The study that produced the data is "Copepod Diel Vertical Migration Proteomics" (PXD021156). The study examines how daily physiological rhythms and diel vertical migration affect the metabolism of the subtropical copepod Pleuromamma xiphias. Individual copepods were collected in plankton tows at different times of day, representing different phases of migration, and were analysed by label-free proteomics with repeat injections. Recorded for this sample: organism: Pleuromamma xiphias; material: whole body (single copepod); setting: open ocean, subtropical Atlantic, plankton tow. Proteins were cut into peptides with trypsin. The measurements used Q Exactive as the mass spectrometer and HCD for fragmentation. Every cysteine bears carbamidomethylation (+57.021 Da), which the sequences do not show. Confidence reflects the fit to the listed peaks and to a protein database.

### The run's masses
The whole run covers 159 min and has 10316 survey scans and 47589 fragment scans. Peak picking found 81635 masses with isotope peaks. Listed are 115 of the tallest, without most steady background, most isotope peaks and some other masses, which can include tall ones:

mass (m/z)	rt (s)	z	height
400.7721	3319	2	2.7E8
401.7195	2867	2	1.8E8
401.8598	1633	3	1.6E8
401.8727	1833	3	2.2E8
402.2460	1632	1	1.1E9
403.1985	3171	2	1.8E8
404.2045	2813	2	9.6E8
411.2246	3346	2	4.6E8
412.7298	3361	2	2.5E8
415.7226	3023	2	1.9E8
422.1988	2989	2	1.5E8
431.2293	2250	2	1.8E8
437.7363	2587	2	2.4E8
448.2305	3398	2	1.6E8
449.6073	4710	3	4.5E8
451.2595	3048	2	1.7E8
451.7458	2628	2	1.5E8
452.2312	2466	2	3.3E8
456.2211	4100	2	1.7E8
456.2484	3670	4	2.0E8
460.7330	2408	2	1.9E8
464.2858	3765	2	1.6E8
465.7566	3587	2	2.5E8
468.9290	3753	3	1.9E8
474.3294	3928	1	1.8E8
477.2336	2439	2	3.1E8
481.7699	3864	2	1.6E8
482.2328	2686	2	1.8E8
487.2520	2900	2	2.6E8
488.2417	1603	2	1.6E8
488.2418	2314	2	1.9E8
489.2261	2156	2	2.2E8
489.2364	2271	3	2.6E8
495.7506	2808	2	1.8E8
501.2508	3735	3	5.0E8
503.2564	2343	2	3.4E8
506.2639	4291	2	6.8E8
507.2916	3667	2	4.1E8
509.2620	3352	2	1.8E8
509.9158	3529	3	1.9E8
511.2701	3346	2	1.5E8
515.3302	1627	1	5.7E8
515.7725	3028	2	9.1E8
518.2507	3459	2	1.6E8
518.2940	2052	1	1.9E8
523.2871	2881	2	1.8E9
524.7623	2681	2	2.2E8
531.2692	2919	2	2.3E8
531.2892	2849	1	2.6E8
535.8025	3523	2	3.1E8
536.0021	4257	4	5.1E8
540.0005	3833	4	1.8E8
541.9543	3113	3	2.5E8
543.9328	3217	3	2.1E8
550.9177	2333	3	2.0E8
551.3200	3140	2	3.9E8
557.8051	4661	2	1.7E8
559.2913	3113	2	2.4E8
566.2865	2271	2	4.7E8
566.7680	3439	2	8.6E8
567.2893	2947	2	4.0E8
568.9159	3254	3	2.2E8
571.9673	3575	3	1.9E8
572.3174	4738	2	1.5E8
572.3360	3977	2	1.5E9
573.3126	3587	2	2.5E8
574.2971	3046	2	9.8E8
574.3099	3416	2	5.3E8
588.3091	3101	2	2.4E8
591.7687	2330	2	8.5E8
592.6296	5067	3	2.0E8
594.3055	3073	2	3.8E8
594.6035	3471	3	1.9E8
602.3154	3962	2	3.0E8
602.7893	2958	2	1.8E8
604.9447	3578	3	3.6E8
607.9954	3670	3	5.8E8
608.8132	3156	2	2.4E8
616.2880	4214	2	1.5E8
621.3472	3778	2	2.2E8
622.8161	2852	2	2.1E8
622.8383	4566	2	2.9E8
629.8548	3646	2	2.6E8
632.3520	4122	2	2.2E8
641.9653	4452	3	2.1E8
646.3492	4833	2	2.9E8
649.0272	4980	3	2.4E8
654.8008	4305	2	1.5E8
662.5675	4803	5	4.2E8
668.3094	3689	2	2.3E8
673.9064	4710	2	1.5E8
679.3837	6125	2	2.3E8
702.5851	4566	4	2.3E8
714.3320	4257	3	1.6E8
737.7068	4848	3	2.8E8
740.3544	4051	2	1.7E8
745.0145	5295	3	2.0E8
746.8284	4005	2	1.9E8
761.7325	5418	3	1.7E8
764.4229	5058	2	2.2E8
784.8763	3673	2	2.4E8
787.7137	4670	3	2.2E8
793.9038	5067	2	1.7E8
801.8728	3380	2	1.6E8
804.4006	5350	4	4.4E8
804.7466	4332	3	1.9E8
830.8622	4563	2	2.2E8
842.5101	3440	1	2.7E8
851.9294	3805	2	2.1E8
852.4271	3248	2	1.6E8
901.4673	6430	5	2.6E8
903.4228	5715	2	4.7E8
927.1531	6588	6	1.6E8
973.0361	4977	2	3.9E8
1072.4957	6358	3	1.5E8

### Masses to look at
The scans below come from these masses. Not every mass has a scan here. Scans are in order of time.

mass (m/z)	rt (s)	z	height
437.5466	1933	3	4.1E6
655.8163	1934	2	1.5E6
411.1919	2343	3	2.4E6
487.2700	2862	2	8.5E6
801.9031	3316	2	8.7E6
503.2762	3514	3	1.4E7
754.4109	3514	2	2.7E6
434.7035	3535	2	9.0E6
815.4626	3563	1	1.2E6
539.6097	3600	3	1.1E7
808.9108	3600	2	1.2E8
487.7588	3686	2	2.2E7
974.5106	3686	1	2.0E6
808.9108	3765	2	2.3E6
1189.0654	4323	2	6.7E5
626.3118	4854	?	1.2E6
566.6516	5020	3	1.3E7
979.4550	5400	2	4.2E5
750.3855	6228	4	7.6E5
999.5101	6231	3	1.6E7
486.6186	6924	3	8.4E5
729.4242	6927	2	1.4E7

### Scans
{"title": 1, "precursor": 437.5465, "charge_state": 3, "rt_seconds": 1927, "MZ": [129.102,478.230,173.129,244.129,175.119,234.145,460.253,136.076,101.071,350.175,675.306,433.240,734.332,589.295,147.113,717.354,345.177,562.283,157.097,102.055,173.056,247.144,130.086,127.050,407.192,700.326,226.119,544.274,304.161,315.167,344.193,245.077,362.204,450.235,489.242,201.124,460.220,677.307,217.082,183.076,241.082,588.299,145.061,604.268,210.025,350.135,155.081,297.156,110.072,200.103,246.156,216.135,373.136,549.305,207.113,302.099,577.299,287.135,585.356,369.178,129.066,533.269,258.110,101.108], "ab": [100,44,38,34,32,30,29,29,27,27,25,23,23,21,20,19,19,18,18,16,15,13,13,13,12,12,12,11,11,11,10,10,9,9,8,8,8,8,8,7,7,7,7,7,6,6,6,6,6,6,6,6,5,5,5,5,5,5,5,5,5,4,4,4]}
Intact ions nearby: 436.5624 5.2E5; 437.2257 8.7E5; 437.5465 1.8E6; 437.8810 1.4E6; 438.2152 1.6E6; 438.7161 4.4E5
Interpreted peaks:
147.113 → y1
234.145 → y2
362.204 → y3
433.240 → y4
562.283 → y5
677.307 → y6
734.332 → y7
244.129 → b2
315.167 → b3
478.230 → b4
577.299 → b5
129.102 → y1-H2O
130.086 → y1-NH3
344.193 → y3-H2O
345.177 → y3-NH3
544.274 → y5-H2O
226.119 → b2-H2O
297.156 → b3-H2O
460.220 → b4-H2O
101.108 → a1
216.135 → a2
450.235 → a4
549.305 → a5
287.135 → internal AQS
302.099 → internal GDE
350.135 → internal DAY
373.136 → internal GDEA
101.071 → immonium Q
102.055 → immonium E
136.076 → immonium Y
Hits:
1. KDAYVGDEAQSK | 99%

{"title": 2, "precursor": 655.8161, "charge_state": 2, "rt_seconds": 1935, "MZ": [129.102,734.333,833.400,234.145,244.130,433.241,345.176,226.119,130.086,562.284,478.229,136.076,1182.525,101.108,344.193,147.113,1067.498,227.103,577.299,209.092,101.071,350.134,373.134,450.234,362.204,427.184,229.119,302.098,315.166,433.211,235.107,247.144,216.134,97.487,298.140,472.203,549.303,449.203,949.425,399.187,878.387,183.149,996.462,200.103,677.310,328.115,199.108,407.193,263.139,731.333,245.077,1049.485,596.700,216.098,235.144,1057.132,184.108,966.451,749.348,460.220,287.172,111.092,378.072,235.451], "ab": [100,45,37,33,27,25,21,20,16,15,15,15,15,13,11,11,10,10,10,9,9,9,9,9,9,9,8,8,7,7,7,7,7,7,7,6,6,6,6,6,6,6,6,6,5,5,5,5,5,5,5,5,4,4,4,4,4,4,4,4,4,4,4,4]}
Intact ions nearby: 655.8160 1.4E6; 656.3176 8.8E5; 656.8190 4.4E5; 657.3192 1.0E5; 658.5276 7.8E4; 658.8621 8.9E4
The same neutral mass as scan 1, in a different charge state and at about the same time. Shared peaks include scan 1's b5, y1, y2, y3, y4, y5, y6 and y7.
Interpreted peaks:
147.113 → y1
234.145 → y2
362.204 → y3
433.241 → y4
562.284 → y5
677.310 → y6
734.333 → y7
833.400 → y8
996.462 → y9
1067.498 → y10
1182.525 → y11
244.130 → b2
315.166 → b3
478.229 → b4
577.299 → b5
749.348 → b7
878.387 → b8
949.425 → b9
129.102 → y1-H2O
130.086 → y1-NH3
344.193 → y3-H2O
345.176 → y3-NH3
1049.485 → y10-H2O
226.119 → b2-H2O
227.103 → b2-NH3
298.140 → b3-NH3
460.220 → b4-H2O
731.333 → b7-H2O
101.108 → a1
216.134 → a2
287.172 → a3
450.234 → a4
549.303 → a5
200.103 → internal AQ
216.098 → internal QS
235.107 → internal AY
235.144 → internal YV-CO
245.077 → internal DE
263.139 → internal YV
302.098 → internal GDE
350.134 → internal DAY
373.134 → internal GDEA
449.203 → internal DAYV
101.071 → immonium Q
136.076 → immonium Y
Hits:
1. KDAYVGDEAQSK | 99%

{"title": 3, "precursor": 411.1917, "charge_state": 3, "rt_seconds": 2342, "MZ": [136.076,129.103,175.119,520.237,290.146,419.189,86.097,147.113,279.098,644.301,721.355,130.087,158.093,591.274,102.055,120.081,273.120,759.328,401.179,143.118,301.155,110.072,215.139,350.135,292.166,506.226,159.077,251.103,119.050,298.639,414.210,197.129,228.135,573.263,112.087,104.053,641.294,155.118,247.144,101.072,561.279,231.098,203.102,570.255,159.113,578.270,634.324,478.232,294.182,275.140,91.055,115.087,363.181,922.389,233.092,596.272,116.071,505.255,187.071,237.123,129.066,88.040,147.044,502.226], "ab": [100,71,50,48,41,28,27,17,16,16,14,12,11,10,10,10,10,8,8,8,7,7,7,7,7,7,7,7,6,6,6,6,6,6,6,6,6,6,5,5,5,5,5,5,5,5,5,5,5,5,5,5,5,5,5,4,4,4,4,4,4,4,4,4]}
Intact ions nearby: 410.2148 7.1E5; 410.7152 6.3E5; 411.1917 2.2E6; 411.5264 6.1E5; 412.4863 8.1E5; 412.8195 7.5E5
Interpreted peaks: no assignments
Hits: not identified

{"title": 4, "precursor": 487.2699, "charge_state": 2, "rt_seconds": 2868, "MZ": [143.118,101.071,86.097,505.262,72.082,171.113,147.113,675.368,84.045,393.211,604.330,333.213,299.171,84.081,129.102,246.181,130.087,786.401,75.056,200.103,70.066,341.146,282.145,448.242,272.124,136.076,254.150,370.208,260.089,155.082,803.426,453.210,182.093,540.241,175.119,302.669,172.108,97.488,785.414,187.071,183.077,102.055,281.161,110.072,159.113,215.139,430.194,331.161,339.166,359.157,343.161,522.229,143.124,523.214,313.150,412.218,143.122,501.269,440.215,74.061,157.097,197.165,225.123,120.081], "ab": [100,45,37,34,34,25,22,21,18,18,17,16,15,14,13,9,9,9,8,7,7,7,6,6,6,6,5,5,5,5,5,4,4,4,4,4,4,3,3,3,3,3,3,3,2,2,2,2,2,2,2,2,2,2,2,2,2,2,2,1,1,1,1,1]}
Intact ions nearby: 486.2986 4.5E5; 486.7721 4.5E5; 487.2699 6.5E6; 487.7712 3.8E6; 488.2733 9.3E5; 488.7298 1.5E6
Interpreted peaks:
147.113 → y1
246.181 → y2
333.213 → y3
448.242 → y4
505.262 → y5
604.330 → y6
302.669 → y6 2+
675.368 → y7
803.426 → y8
171.113 → b2
299.171 → b3
370.208 → b4
129.102 → y1-H2O
130.087 → y1-NH3
785.414 → y8-H2O
786.401 → y8-NH3
393.211 → y8-H2O 2+
281.161 → b3-H2O
282.145 → b3-NH3
143.118 → a2
157.097 → internal VG
172.108 → internal QA-CO
200.103 → internal QA
260.089 → internal GDS
272.124 → internal VGD
343.161 → internal AVGD
359.157 → internal VGDS
72.082 → immonium V
84.045 → immonium Q-NH3
84.081 → immonium K-NH3
86.097 → immonium L/I
101.071 → immonium Q
Hits:
1. GIQAVGDSVK | 99%

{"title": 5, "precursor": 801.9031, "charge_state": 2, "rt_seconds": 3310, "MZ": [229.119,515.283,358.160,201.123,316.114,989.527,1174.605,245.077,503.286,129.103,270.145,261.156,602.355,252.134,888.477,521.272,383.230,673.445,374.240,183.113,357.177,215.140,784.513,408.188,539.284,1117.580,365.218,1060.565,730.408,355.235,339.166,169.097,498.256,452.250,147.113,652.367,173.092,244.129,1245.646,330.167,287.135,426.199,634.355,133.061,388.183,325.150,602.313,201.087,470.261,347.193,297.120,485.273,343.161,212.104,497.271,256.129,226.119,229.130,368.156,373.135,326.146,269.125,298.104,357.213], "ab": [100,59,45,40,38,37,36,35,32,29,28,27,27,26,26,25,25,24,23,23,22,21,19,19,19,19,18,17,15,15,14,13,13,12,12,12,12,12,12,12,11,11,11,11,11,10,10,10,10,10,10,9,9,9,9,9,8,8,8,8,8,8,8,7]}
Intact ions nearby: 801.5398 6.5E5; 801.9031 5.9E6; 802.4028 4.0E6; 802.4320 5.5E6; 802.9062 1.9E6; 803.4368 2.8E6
Interpreted peaks:
147.113 → y1
261.156 → y2
374.240 → y3
503.286 → y4
602.355 → y5
730.408 → y6
888.477 → y8
989.527 → y9
1060.565 → y10
1117.580 → y11
1174.605 → y12
1245.646 → y13
229.119 → b2
358.160 → b3
129.103 → y1-H2O
244.129 → y2-NH3
357.213 → y3-NH3
485.273 → y4-H2O
201.123 → a2
330.167 → a3
173.092 → internal AT
201.087 → internal EA
245.077 → internal DE
269.125 → internal ASQ-H2O
287.135 → internal ASQ
298.104 → internal DEA-H2O
316.114 → internal DEA
339.166 → internal QVE-H2O
357.177 → internal QVE
373.135 → internal DEAG
388.183 → internal TASQ
470.261 → internal QVEL
Hits:
1. LDEAGGATASQVELNK | 90%

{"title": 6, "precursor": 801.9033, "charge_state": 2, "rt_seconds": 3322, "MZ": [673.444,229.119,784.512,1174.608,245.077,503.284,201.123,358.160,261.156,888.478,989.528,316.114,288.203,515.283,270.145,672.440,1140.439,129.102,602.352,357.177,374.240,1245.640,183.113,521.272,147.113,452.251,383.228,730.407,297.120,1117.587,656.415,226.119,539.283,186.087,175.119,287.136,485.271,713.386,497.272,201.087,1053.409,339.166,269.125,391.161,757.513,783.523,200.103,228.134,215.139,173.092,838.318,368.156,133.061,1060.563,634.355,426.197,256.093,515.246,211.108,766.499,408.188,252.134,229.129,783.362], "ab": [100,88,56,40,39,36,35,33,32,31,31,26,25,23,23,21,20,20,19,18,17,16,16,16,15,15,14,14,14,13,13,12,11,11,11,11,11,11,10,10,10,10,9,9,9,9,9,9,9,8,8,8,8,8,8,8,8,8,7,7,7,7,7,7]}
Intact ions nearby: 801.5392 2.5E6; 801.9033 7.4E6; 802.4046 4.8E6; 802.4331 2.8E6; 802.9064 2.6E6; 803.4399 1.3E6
Same precursor as scan 5 and at about the same time. The peaks in common include that scan's y5, y6, y8, y9, y10, y11, y12 and y13.
Interpreted peaks:
147.113 → y1
261.156 → y2
374.240 → y3
503.284 → y4
602.352 → y5
730.407 → y6
888.478 → y8
989.528 → y9
1060.563 → y10
1117.587 → y11
1174.608 → y12
1245.640 → y13
229.119 → b2
358.160 → b3
129.102 → y1-H2O
485.271 → y4-H2O
713.386 → y6-NH3
211.108 → b2-H2O
201.123 → a2
186.087 → internal AGG
269.125 → internal ASQ-H2O
287.136 → internal ASQ
316.114 → internal DEA
339.166 → internal QVE-H2O
357.177 → internal QVE
Hits:
1. LDEAGGATASQVELNK | 90%

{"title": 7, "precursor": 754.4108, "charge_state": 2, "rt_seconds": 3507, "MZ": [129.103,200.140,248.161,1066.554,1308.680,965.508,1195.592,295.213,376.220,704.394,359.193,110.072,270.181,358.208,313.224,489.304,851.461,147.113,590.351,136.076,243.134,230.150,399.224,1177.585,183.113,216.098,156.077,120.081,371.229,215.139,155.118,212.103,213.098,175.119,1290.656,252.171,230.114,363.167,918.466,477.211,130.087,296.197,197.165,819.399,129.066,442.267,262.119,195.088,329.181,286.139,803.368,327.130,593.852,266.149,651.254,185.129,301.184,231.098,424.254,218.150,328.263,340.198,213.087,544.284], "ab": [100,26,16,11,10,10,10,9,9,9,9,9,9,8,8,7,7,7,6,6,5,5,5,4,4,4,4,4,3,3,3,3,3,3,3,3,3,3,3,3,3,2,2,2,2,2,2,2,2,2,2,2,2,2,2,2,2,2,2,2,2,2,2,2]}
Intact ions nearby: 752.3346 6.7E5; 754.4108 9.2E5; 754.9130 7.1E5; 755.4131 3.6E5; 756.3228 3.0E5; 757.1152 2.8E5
Interpreted peaks:
147.113 → y1
248.161 → y2
376.220 → y3
489.304 → y4
590.351 → y5
704.394 → y6
851.461 → y7
965.508 → y8
1066.554 → y9
1195.592 → y10
1308.680 → y11
200.140 → b2
313.224 → b3
442.267 → b4
329.181 → b6 2+
918.466 → b8
129.103 → y1-H2O
130.087 → y1-NH3
230.150 → y2-H2O
358.208 → y3-H2O
359.193 → y3-NH3
1177.585 → y10-H2O
183.113 → b2-NH3
295.213 → b3-H2O
296.197 → b3-NH3
424.254 → b4-H2O
212.103 → internal QT-H2O
213.087 → internal ET-H2O
215.139 → internal TL
216.098 → internal TN
230.114 → internal QT
231.098 → internal ET
243.134 → internal LE
262.119 → internal NF
363.167 → internal TNF
371.229 → internal KLE
477.211 → internal TNFN
120.081 → immonium F
Hits:
1. AKLETNFNTLQTK | 99%

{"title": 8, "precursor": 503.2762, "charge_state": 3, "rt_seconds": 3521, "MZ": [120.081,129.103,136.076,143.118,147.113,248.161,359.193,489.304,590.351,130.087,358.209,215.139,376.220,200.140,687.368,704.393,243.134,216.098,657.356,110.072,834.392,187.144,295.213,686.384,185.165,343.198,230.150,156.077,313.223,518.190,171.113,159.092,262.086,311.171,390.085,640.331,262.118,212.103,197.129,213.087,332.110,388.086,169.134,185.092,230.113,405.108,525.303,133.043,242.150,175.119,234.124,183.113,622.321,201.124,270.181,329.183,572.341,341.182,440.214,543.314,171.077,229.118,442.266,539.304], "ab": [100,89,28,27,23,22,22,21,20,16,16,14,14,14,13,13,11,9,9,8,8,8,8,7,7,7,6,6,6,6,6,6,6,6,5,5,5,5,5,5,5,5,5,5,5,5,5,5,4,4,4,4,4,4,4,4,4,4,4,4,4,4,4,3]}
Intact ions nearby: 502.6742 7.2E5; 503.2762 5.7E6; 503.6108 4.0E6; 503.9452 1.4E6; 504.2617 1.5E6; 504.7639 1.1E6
Same neutral mass as scan 7, in a different charge state and at about the same time. Recurring here: scan 7's b4, b6 2+, y1, y2, y3, y4, y5 and y6.
Interpreted peaks:
147.113 → y1
248.161 → y2
376.220 → y3
489.304 → y4
590.351 → y5
704.393 → y6
200.140 → b2
313.223 → b3
442.266 → b4
543.314 → b5
657.356 → b6
329.183 → b6 2+
129.103 → y1-H2O
130.087 → y1-NH3
230.150 → y2-H2O
358.209 → y3-H2O
359.193 → y3-NH3
572.341 → y5-H2O
686.384 → y6-H2O
687.368 → y6-NH3
183.113 → b2-NH3
295.213 → b3-H2O
525.303 → b5-H2O
640.331 → b6-NH3
622.321 → b11-NH3 2+
187.144 → internal TL-CO
197.129 → internal TL-H2O
212.103 → internal QT-H2O
215.139 → internal TL
216.098 → internal TN
230.113 → internal QT
234.124 → internal NF-CO
242.150 → internal LQ
243.134 → internal LE
262.118 → internal NF
343.198 → internal TLQ
120.081 → immonium F
Hits:
1. AKLETNFNTLQTK | 99%

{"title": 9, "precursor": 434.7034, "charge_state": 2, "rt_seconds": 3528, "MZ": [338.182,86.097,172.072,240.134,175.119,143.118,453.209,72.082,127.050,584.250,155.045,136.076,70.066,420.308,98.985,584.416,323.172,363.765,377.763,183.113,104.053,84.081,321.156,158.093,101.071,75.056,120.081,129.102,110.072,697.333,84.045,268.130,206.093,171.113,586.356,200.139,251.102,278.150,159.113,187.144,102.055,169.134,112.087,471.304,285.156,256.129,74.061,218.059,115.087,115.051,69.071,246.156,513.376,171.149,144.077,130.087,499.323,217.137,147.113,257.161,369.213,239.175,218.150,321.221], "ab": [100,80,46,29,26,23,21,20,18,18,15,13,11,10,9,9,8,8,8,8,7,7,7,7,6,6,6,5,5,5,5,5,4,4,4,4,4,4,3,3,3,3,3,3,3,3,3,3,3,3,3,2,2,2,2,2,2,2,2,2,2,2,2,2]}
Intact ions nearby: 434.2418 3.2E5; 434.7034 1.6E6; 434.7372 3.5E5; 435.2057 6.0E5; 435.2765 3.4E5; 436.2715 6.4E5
Interpreted peaks:
175.119 → y1
338.182 → y2
453.209 → y3
584.250 → y4
697.333 → y5
172.072 → b2
285.156 → b3
158.093 → y1-NH3
321.156 → y2-NH3
155.045 → b2-NH3
268.130 → b3-NH3
144.077 → a2
257.161 → a3
143.118 → internal GI-CO
171.113 → internal GI
86.097 → immonium L/I
104.053 → immonium M
112.087 → immonium R-NH3
136.076 → immonium Y
Hits:
1. NGIMDYR | 95%

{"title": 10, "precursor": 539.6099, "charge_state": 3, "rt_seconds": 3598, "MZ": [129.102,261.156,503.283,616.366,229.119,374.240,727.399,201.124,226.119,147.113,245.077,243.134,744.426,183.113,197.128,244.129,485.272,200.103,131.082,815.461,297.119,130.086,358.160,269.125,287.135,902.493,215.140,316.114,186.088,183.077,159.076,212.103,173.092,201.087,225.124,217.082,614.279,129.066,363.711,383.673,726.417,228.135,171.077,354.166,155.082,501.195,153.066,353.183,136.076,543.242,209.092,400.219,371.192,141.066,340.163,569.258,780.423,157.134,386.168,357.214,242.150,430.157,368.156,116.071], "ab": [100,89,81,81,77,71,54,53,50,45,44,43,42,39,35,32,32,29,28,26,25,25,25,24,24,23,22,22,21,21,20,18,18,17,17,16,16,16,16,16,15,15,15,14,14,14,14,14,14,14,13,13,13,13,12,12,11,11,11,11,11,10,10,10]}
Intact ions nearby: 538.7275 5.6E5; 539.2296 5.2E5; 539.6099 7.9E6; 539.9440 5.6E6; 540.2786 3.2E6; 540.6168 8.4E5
Interpreted peaks: no assignments
Hits: unassigned

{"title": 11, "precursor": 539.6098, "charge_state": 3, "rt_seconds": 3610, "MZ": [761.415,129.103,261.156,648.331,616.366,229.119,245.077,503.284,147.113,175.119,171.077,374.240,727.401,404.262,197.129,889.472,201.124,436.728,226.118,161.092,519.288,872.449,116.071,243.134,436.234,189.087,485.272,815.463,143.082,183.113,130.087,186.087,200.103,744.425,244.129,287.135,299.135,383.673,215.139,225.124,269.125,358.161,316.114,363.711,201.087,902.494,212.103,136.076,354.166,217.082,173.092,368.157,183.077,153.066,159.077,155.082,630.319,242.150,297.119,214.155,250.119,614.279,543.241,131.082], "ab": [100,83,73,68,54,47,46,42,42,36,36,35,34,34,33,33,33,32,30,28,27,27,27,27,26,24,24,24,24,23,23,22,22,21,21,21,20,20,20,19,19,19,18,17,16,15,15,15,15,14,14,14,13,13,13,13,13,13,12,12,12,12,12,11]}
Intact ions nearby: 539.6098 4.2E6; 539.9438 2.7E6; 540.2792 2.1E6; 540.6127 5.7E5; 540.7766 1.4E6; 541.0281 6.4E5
Interpreted peaks: no assignments
Hits: no reliable match

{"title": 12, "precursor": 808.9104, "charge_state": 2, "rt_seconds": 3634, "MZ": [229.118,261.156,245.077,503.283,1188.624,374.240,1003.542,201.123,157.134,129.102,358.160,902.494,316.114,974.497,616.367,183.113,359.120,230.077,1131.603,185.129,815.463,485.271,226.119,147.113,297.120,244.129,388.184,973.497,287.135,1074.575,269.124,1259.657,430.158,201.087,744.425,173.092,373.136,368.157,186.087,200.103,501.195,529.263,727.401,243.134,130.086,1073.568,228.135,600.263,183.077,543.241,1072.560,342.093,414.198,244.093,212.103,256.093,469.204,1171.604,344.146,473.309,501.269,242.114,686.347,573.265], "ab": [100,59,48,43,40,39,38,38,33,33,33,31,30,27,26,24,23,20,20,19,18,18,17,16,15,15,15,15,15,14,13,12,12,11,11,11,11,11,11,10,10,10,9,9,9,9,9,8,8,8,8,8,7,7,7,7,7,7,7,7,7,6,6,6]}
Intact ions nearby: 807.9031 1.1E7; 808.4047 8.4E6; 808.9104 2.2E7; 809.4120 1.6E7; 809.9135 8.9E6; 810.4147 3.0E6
Interpreted peaks: no assignments
Hits: unknown

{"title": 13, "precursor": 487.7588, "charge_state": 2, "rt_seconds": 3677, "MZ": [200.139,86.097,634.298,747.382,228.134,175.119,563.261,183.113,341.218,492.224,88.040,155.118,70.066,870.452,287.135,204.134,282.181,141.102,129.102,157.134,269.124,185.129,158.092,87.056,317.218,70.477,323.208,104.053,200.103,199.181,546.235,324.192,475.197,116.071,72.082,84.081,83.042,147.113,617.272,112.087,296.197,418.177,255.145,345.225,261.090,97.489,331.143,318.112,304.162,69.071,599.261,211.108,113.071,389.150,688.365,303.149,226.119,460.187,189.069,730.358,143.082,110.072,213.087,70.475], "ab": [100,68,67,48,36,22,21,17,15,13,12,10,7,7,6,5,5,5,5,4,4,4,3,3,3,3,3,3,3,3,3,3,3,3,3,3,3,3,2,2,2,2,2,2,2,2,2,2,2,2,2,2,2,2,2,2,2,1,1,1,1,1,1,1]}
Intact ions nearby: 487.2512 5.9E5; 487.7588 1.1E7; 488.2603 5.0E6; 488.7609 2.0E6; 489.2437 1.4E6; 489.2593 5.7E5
Interpreted peaks:
175.119 → y1
304.162 → y2
492.224 → y4
563.261 → y5
634.298 → y6
747.382 → y7
228.134 → b2
341.218 → b3
158.092 → y1-NH3
287.135 → y2-NH3
418.177 → y3-NH3
475.197 → y4-NH3
546.235 → y5-NH3
617.272 → y6-NH3
730.358 → y7-NH3
211.108 → b2-NH3
323.208 → b3-H2O
324.192 → b3-NH3
87.056 → a1
200.139 → a2
143.082 → internal AA
157.134 → internal IA-CO
185.129 → internal IA
189.069 → internal GM
200.103 → internal AAG
261.090 → internal ME
318.112 → internal GME
331.143 → internal AAGM
389.150 → internal AGME
86.097 → immonium L/I
104.053 → immonium M
112.087 → immonium R-NH3
Hits:
1. NLIAAGMER | 99%

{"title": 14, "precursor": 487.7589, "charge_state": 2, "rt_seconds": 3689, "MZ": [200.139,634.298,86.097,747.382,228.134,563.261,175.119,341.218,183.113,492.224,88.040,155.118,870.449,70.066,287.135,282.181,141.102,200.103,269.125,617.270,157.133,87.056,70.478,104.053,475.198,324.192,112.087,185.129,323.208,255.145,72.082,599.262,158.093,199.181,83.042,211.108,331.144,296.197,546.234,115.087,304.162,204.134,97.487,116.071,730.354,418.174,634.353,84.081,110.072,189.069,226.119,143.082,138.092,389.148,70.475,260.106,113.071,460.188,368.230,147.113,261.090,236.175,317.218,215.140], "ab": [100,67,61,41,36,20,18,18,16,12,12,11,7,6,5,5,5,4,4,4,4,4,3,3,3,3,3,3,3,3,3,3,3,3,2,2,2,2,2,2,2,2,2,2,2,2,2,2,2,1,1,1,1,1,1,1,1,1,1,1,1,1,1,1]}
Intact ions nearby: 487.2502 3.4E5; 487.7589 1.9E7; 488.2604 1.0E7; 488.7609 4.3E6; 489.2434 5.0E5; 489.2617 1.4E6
The same precursor as scan 13 and at about the same time. Recurring here: that scan's b2, b3, y1, y2, y4, y5, y6 and y7.
Interpreted peaks:
175.119 → y1
304.162 → y2
492.224 → y4
563.261 → y5
634.298 → y6
747.382 → y7
228.134 → b2
341.218 → b3
158.093 → y1-NH3
287.135 → y2-NH3
418.174 → y3-NH3
475.198 → y4-NH3
546.234 → y5-NH3
617.270 → y6-NH3
730.354 → y7-NH3
211.108 → b2-NH3
323.208 → b3-H2O
324.192 → b3-NH3
87.056 → a1
200.139 → a2
115.087 → internal AA-CO
143.082 → internal AA
157.133 → internal IA-CO
185.129 → internal IA
189.069 → internal GM
200.103 → internal AAG
260.106 → internal AGM
261.090 → internal ME
331.144 → internal AAGM
389.148 → internal AGME
86.097 → immonium L/I
104.053 → immonium M
112.087 → immonium R-NH3
Hits:
1. NLIAAGMER | 99%

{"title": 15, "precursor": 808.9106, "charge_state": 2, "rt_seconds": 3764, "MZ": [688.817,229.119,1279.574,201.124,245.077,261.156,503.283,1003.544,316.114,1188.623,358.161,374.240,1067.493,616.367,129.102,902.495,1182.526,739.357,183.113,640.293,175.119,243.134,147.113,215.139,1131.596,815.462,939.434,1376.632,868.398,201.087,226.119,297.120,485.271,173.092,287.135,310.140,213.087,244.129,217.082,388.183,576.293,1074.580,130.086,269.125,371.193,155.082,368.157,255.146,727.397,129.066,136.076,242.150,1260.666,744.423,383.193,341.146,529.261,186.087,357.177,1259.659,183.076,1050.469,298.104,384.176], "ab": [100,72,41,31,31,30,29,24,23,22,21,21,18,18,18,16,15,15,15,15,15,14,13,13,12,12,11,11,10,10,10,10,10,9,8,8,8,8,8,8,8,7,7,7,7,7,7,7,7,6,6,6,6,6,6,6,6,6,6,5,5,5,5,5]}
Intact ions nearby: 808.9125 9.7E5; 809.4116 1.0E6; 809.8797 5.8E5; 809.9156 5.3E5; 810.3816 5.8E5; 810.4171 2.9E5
Interpreted peaks: no assignments
Hits: not identified

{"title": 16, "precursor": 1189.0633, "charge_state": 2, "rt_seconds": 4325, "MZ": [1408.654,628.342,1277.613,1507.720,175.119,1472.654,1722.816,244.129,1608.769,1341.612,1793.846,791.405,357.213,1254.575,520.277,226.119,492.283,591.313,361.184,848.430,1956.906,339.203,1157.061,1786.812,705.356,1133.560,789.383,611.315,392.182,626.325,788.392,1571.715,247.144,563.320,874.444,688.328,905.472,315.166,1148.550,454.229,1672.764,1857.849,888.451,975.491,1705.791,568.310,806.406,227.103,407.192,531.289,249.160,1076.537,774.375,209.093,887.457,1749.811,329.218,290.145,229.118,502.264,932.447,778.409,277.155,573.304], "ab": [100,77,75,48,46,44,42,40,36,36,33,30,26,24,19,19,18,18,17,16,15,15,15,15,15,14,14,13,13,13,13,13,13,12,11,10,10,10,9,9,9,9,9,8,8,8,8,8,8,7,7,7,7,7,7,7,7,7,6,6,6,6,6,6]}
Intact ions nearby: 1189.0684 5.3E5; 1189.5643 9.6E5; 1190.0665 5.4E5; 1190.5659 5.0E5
Interpreted peaks:
175.119 → y1
290.145 → y2
361.184 → y3
531.289 → y5
628.342 → y6
791.405 → y7
1254.575 → y12
1341.612 → y13
1472.654 → y14
1571.715 → y15
1672.764 → y16
1786.812 → y17
1857.849 → y18
244.129 → b2
357.213 → b3
520.277 → b4
591.313 → b5
705.356 → b6
806.406 → b7
905.472 → b8
611.315 → y6-NH3
774.375 → y7-NH3
874.444 → y8-CH4SO
975.491 → y9-CH4SO
1076.537 → y10-CH4SO
1133.560 → y11-CH4SO
1277.613 → y13-CH4SO
1408.654 → y14-CH4SO
1507.720 → y15-CH4SO
1608.769 → y16-CH4SO
1722.816 → y17-CH4SO
1793.846 → y18-CH4SO
1956.906 → y19-CH4SO
226.119 → b2-H2O
227.103 → b2-NH3
339.203 → b3-H2O
502.264 → b4-H2O
573.304 → b5-H2O
688.328 → b6-NH3
788.392 → b7-H2O
789.383 → b7-NH3
887.457 → b8-H2O
888.451 → b8-NH3
329.218 → a3
492.283 → a4
563.320 → a5
778.409 → a7
1157.061 → prec-CH4SO 2+
229.118 → internal DL
249.160 → internal LY-CO
277.155 → internal LY
315.166 → internal NTV
392.182 → internal DLY
454.229 → internal PGIAD
Hits:
1. KDLYANTVMSGGTTM[Oxidation]YPGIADR | 99%

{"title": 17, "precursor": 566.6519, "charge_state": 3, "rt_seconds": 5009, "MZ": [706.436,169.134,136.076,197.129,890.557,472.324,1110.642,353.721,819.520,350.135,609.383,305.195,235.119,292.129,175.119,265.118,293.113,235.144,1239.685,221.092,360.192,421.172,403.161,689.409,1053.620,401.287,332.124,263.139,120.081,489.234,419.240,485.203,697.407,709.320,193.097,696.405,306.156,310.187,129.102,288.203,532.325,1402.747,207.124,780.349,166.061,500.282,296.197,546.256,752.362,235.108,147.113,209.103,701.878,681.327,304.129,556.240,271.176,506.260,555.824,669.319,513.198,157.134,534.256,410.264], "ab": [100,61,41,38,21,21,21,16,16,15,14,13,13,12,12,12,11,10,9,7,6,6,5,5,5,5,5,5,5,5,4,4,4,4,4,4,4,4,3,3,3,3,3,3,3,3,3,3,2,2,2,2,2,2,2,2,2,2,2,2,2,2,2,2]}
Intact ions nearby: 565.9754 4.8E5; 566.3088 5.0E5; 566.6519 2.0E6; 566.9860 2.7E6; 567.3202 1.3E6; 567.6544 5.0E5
Interpreted peaks:
175.119 → y1
288.203 → y2
401.287 → y3
472.324 → y4
609.383 → y5
305.195 → y5 2+
706.436 → y6
353.721 → y6 2+
819.520 → y7
410.264 → y7 2+
890.557 → y8
1053.620 → y9
1110.642 → y10
555.824 → y10 2+
1239.685 → y11
1402.747 → y12
701.878 → y12 2+
197.129 → b2
296.197 → b3
271.176 → y2-NH3
689.409 → y6-NH3
169.134 → a2
193.097 → internal GY-CO
207.124 → internal PH-CO
209.103 → internal HA
221.092 → internal GY
235.108 → internal YA
235.119 → internal PH
235.144 → internal VY-CO
263.139 → internal VY
265.118 → internal YE-CO
292.129 → internal GYA
293.113 → internal YE
306.156 → internal PHA
332.124 → internal YEG-H2O
350.135 → internal YEG
360.192 → internal PVY
419.240 → internal ALPH
421.172 → internal EGYA
489.234 → internal PVYE
513.198 → internal YEGY
532.325 → internal PHAIL
546.256 → internal PVYEG
709.320 → internal PVYEGY
136.076 → immonium Y
Hits:
1. VPVYEGYALPHAILR | 99%

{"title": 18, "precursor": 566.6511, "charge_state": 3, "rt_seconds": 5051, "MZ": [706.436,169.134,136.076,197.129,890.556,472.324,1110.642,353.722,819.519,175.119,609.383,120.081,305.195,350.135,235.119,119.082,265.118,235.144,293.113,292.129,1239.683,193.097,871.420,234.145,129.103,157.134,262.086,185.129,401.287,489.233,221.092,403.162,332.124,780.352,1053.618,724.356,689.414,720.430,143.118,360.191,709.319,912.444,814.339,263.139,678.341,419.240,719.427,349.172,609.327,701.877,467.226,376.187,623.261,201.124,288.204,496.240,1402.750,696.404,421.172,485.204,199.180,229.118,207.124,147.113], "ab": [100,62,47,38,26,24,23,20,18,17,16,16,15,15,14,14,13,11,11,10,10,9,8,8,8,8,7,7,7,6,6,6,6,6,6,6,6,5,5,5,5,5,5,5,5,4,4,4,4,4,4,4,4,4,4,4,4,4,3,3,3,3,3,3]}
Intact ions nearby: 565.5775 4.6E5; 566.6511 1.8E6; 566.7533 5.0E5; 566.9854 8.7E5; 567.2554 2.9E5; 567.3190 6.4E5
The same precursor as scan 17. Recurring here: scan 17's y6 2+, y7, y8, y9, y10, y11, y12 and y12 2+.
Interpreted peaks:
175.119 → y1
288.204 → y2
401.287 → y3
472.324 → y4
609.383 → y5
305.195 → y5 2+
706.436 → y6
353.722 → y6 2+
819.519 → y7
890.556 → y8
1053.618 → y9
1110.642 → y10
1239.683 → y11
1402.750 → y12
701.877 → y12 2+
197.129 → b2
689.414 → y6-NH3
169.134 → a2
157.134 → internal AL-CO
185.129 → internal AL
193.097 → internal GY-CO
207.124 → internal PH-CO
221.092 → internal GY
235.119 → internal PH
235.144 → internal VY-CO
263.139 → internal VY
265.118 → internal YE-CO
292.129 → internal GYA
293.113 → internal YE
332.124 → internal YEG-H2O
350.135 → internal YEG
360.191 → internal PVY
419.240 → internal ALPH
421.172 → internal EGYA
489.233 → internal PVYE
709.319 → internal PVYEGY
136.076 → immonium Y
Hits:
1. VPVYEGYALPHAILR | 99%

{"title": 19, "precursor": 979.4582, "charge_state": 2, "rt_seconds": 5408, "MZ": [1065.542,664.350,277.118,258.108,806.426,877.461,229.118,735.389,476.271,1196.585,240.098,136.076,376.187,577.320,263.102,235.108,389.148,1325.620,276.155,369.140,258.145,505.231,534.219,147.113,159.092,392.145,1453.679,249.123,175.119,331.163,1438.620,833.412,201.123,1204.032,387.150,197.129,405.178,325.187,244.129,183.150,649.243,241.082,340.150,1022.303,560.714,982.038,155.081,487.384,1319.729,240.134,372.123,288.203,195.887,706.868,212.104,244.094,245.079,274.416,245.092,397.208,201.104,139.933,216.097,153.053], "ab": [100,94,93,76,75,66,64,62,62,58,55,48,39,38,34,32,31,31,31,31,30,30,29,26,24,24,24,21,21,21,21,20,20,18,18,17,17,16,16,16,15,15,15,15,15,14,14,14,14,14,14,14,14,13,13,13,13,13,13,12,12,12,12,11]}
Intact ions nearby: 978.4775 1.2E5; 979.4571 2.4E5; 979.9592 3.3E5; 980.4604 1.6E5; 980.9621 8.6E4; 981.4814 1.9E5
Interpreted peaks:
147.113 → y1
276.155 → y2
476.271 → y4
577.320 → y5
664.350 → y6
735.389 → y7
806.426 → y8
877.461 → y9
1196.585 → y12
1325.620 → y13
1453.679 → y14
229.118 → b2
376.187 → b3
505.231 → b4
258.145 → y2-H2O
201.123 → a2
235.108 → internal DF-CO
240.098 → internal EQ-H2O
244.129 → internal ATA
249.123 → internal FE-CO
258.108 → internal EQ
263.102 → internal DF
277.118 → internal FE
331.163 → internal AAST
369.140 → internal EQE-H2O
387.150 → internal EQE
392.145 → internal DFE
405.178 → internal FEQ
534.219 → internal FEQE
Hits:
1. LDFEQEM[Oxidation]ATAAASTSLEK | 99%

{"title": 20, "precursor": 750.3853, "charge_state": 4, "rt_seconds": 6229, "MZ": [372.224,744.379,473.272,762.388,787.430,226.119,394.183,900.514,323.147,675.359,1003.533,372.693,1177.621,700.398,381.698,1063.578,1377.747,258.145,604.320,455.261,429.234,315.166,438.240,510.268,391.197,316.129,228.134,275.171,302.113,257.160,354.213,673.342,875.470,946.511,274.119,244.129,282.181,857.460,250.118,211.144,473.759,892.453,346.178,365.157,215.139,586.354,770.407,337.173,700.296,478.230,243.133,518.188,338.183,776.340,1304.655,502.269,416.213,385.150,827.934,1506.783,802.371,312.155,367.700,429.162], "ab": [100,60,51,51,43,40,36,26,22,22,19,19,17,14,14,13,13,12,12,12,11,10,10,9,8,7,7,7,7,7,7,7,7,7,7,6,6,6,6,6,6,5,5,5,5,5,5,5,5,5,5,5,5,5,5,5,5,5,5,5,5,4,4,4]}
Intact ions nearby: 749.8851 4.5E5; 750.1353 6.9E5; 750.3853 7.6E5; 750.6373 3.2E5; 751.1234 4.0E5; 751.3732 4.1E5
Interpreted peaks:
275.171 → y2
372.224 → y3
473.272 → y4
586.354 → y5
700.398 → y6
787.430 → y7
900.514 → y8
1063.578 → y9
1177.621 → y10
1377.747 → y12
1506.783 → y13
323.147 → b3
394.183 → b4
604.320 → b6
675.359 → b7
338.183 → b7 2+
762.388 → b8
381.698 → b8 2+
875.470 → b9
438.240 → b9 2+
946.511 → b10
473.759 → b10 2+
1003.533 → b11
502.269 → b11 2+
1304.655 → b14
257.160 → y2-H2O
258.145 → y2-NH3
354.213 → y3-H2O
455.261 → y4-H2O
228.134 → y4-H2O 2+
770.407 → y7-NH3
744.379 → b8-H2O
372.693 → b8-H2O 2+
857.460 → b9-H2O
429.234 → b9-H2O 2+
211.144 → internal PL
215.139 → internal IT
226.119 → internal PQ
244.129 → internal GVS
274.119 → internal DW-CO
282.181 → internal APL
302.113 → internal DW
315.166 → internal SLN
316.129 → internal WE
391.197 → internal LNY
416.213 → internal SNIT
478.230 → internal SLNY
518.188 → internal SDWE
Hits:
1. GHQAPLASLAGVSDWESLNYLSNITPQK isolated at M+2 | 99%

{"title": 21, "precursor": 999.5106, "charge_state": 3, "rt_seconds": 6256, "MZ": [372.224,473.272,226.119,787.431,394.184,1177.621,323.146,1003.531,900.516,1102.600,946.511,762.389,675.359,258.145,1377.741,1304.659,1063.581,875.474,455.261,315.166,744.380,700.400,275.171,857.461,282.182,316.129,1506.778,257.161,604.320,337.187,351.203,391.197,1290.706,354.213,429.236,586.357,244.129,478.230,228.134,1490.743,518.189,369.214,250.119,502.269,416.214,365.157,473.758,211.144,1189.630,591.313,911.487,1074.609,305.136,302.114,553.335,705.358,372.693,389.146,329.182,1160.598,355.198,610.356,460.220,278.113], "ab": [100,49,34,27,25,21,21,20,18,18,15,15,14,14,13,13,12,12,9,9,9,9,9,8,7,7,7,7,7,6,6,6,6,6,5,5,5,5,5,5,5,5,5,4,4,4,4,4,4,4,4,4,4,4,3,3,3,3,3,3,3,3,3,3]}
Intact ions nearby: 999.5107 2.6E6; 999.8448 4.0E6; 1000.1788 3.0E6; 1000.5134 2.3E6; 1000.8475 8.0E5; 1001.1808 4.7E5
Interpreted peaks:
275.171 → y2
372.224 → y3
473.272 → y4
586.357 → y5
700.400 → y6
787.431 → y7
900.516 → y8
1063.581 → y9
1177.621 → y10
1290.706 → y11
1377.741 → y12
1506.778 → y13
323.146 → b3
394.184 → b4
604.320 → b6
675.359 → b7
762.389 → b8
875.474 → b9
946.511 → b10
473.758 → b10 2+
1003.531 → b11
502.269 → b11 2+
1102.600 → b12
1189.630 → b13
1304.659 → b14
1490.743 → b15
257.161 → y2-H2O
258.145 → y2-NH3
354.213 → y3-H2O
355.198 → y3-NH3
455.261 → y4-H2O
228.134 → y4-H2O 2+
1160.598 → y10-NH3
305.136 → b3-H2O
744.380 → b8-H2O
372.693 → b8-H2O 2+
857.461 → b9-H2O
429.236 → b9-H2O 2+
1074.609 → a12
211.144 → internal PL
226.119 → internal PQ
244.129 → internal GVS
250.119 → internal NY-CO
278.113 → internal NY
282.182 → internal APL
302.114 → internal DW
315.166 → internal SLN
316.129 → internal WE
329.182 → internal NIT
369.214 → internal PLAS
389.146 → internal SDW
391.197 → internal LNY
416.214 → internal SNIT
478.230 → internal SLNY
518.189 → internal SDWE
553.335 → internal PLASLA
Hits:
1. GHQAPLASLAGVSDWESLNYLSNITPQK | 99%

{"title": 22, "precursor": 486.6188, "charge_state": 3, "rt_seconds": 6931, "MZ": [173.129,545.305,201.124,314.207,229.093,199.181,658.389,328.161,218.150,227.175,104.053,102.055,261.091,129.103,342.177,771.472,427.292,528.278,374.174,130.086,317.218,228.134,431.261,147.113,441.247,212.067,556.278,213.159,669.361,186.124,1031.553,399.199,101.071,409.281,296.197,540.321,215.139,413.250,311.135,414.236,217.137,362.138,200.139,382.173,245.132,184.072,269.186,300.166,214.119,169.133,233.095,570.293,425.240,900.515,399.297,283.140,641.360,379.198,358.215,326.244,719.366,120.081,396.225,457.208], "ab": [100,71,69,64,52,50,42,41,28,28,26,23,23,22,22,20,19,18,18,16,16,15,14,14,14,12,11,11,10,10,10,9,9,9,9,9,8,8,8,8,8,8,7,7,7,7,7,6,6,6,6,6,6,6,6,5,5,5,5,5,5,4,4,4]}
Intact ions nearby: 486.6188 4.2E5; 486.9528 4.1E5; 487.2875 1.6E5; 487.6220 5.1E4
Interpreted peaks:
147.113 → y1
218.150 → y2
317.218 → y3
431.261 → y4
545.305 → y5
658.389 → y6
771.472 → y7
900.515 → y8
1031.553 → y9
201.124 → b2
314.207 → b3
427.292 → b4
129.103 → y1-H2O
130.086 → y1-NH3
200.139 → y2-H2O
413.250 → y4-H2O
414.236 → y4-NH3
528.278 → y5-NH3
641.360 → y6-NH3
296.197 → b3-H2O
409.281 → b4-H2O
540.321 → b5-H2O
669.361 → b6-H2O
173.129 → a2
399.297 → a4
186.124 → internal NV-CO
199.181 → internal LI-CO
213.159 → internal VL
214.119 → internal NV
217.137 → internal IM-CO
227.175 → internal LI
228.134 → internal IN
229.093 → internal NN
233.095 → internal ME-CO
245.132 → internal IM
261.091 → internal ME
326.244 → internal VLI
328.161 → internal NNV
342.177 → internal INN
358.215 → internal LIM
374.174 → internal IME
399.199 → internal NNVA
441.247 → internal INNV
102.055 → immonium E
104.053 → immonium M
Hits:
1. TVLIMELINNVAK | 99%

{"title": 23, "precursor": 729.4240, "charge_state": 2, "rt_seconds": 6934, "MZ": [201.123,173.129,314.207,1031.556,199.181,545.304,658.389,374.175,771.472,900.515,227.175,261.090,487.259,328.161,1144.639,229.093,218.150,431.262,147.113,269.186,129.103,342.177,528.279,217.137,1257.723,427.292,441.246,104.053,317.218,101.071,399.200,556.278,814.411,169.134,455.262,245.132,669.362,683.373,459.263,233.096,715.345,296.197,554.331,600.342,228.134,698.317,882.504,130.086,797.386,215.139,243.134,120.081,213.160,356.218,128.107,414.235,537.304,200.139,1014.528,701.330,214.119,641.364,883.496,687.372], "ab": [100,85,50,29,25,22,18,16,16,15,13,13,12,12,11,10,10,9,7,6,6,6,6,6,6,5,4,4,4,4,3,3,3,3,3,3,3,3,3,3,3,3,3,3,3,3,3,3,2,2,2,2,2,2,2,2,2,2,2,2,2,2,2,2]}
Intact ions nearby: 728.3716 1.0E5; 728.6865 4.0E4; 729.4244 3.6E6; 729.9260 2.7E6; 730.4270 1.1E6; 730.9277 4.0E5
Same neutral mass as scan 22, in a different charge state and at about the same time. The peaks in common include scan 22's y2, y3, y4, y5, y6, y7, y8 and y9.
Interpreted peaks:
147.113 → y1
218.150 → y2
317.218 → y3
431.262 → y4
545.304 → y5
658.389 → y6
771.472 → y7
900.515 → y8
1031.556 → y9
1144.639 → y10
1257.723 → y11
201.123 → b2
314.207 → b3
427.292 → b4
687.372 → b6
129.103 → y1-H2O
130.086 → y1-NH3
200.139 → y2-H2O
414.235 → y4-NH3
528.279 → y5-NH3
641.364 → y6-NH3
882.504 → y8-H2O
883.496 → y8-NH3
1014.528 → y9-NH3
296.197 → b3-H2O
669.362 → b6-H2O
173.129 → a2
199.181 → internal LI-CO
213.160 → internal VL
214.119 → internal NV
215.139 → internal EL-CO
217.137 → internal IM-CO
227.175 → internal LI
228.134 → internal IN
229.093 → internal NN
233.096 → internal ME-CO
243.134 → internal EL
245.132 → internal IM
261.090 → internal ME
328.161 → internal NNV
342.177 → internal INN
356.218 → internal ELI
374.175 → internal IME
399.200 → internal NNVA
441.246 → internal INNV
455.262 → internal LINN
487.259 → internal LIME
104.053 → immonium M
Hits:
1. TVLIMELINNVAK | 99%

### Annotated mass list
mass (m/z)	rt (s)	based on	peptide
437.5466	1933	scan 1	KDAYVGDEAQSK
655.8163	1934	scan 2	KDAYVGDEAQSK
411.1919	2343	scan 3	unlabelled
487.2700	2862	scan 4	GIQAVGDSVK
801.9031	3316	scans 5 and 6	LDEAGGATASQVELNK
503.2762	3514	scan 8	AKLETNFNTLQTK
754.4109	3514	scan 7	AKLETNFNTLQTK
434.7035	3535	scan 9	NGIMDYR
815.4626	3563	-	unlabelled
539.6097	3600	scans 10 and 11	unlabelled
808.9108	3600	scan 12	unlabelled
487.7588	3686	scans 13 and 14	NLIAAGMER
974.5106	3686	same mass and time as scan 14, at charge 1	NLIAAGMER
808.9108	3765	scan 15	unlabelled
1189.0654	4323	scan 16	KDLYANTVMSGGTTM[Oxidation]YPGIADR
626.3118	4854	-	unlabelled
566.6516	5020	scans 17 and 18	VPVYEGYALPHAILR
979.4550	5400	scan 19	LDFEQEM[Oxidation]ATAAASTSLEK
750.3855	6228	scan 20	GHQAPLASLAGVSDWESLNYLSNITPQK isolated at M+2
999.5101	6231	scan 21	GHQAPLASLAGVSDWESLNYLSNITPQK
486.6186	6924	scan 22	TVLIMELINNVAK
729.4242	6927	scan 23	TVLIMELINNVAK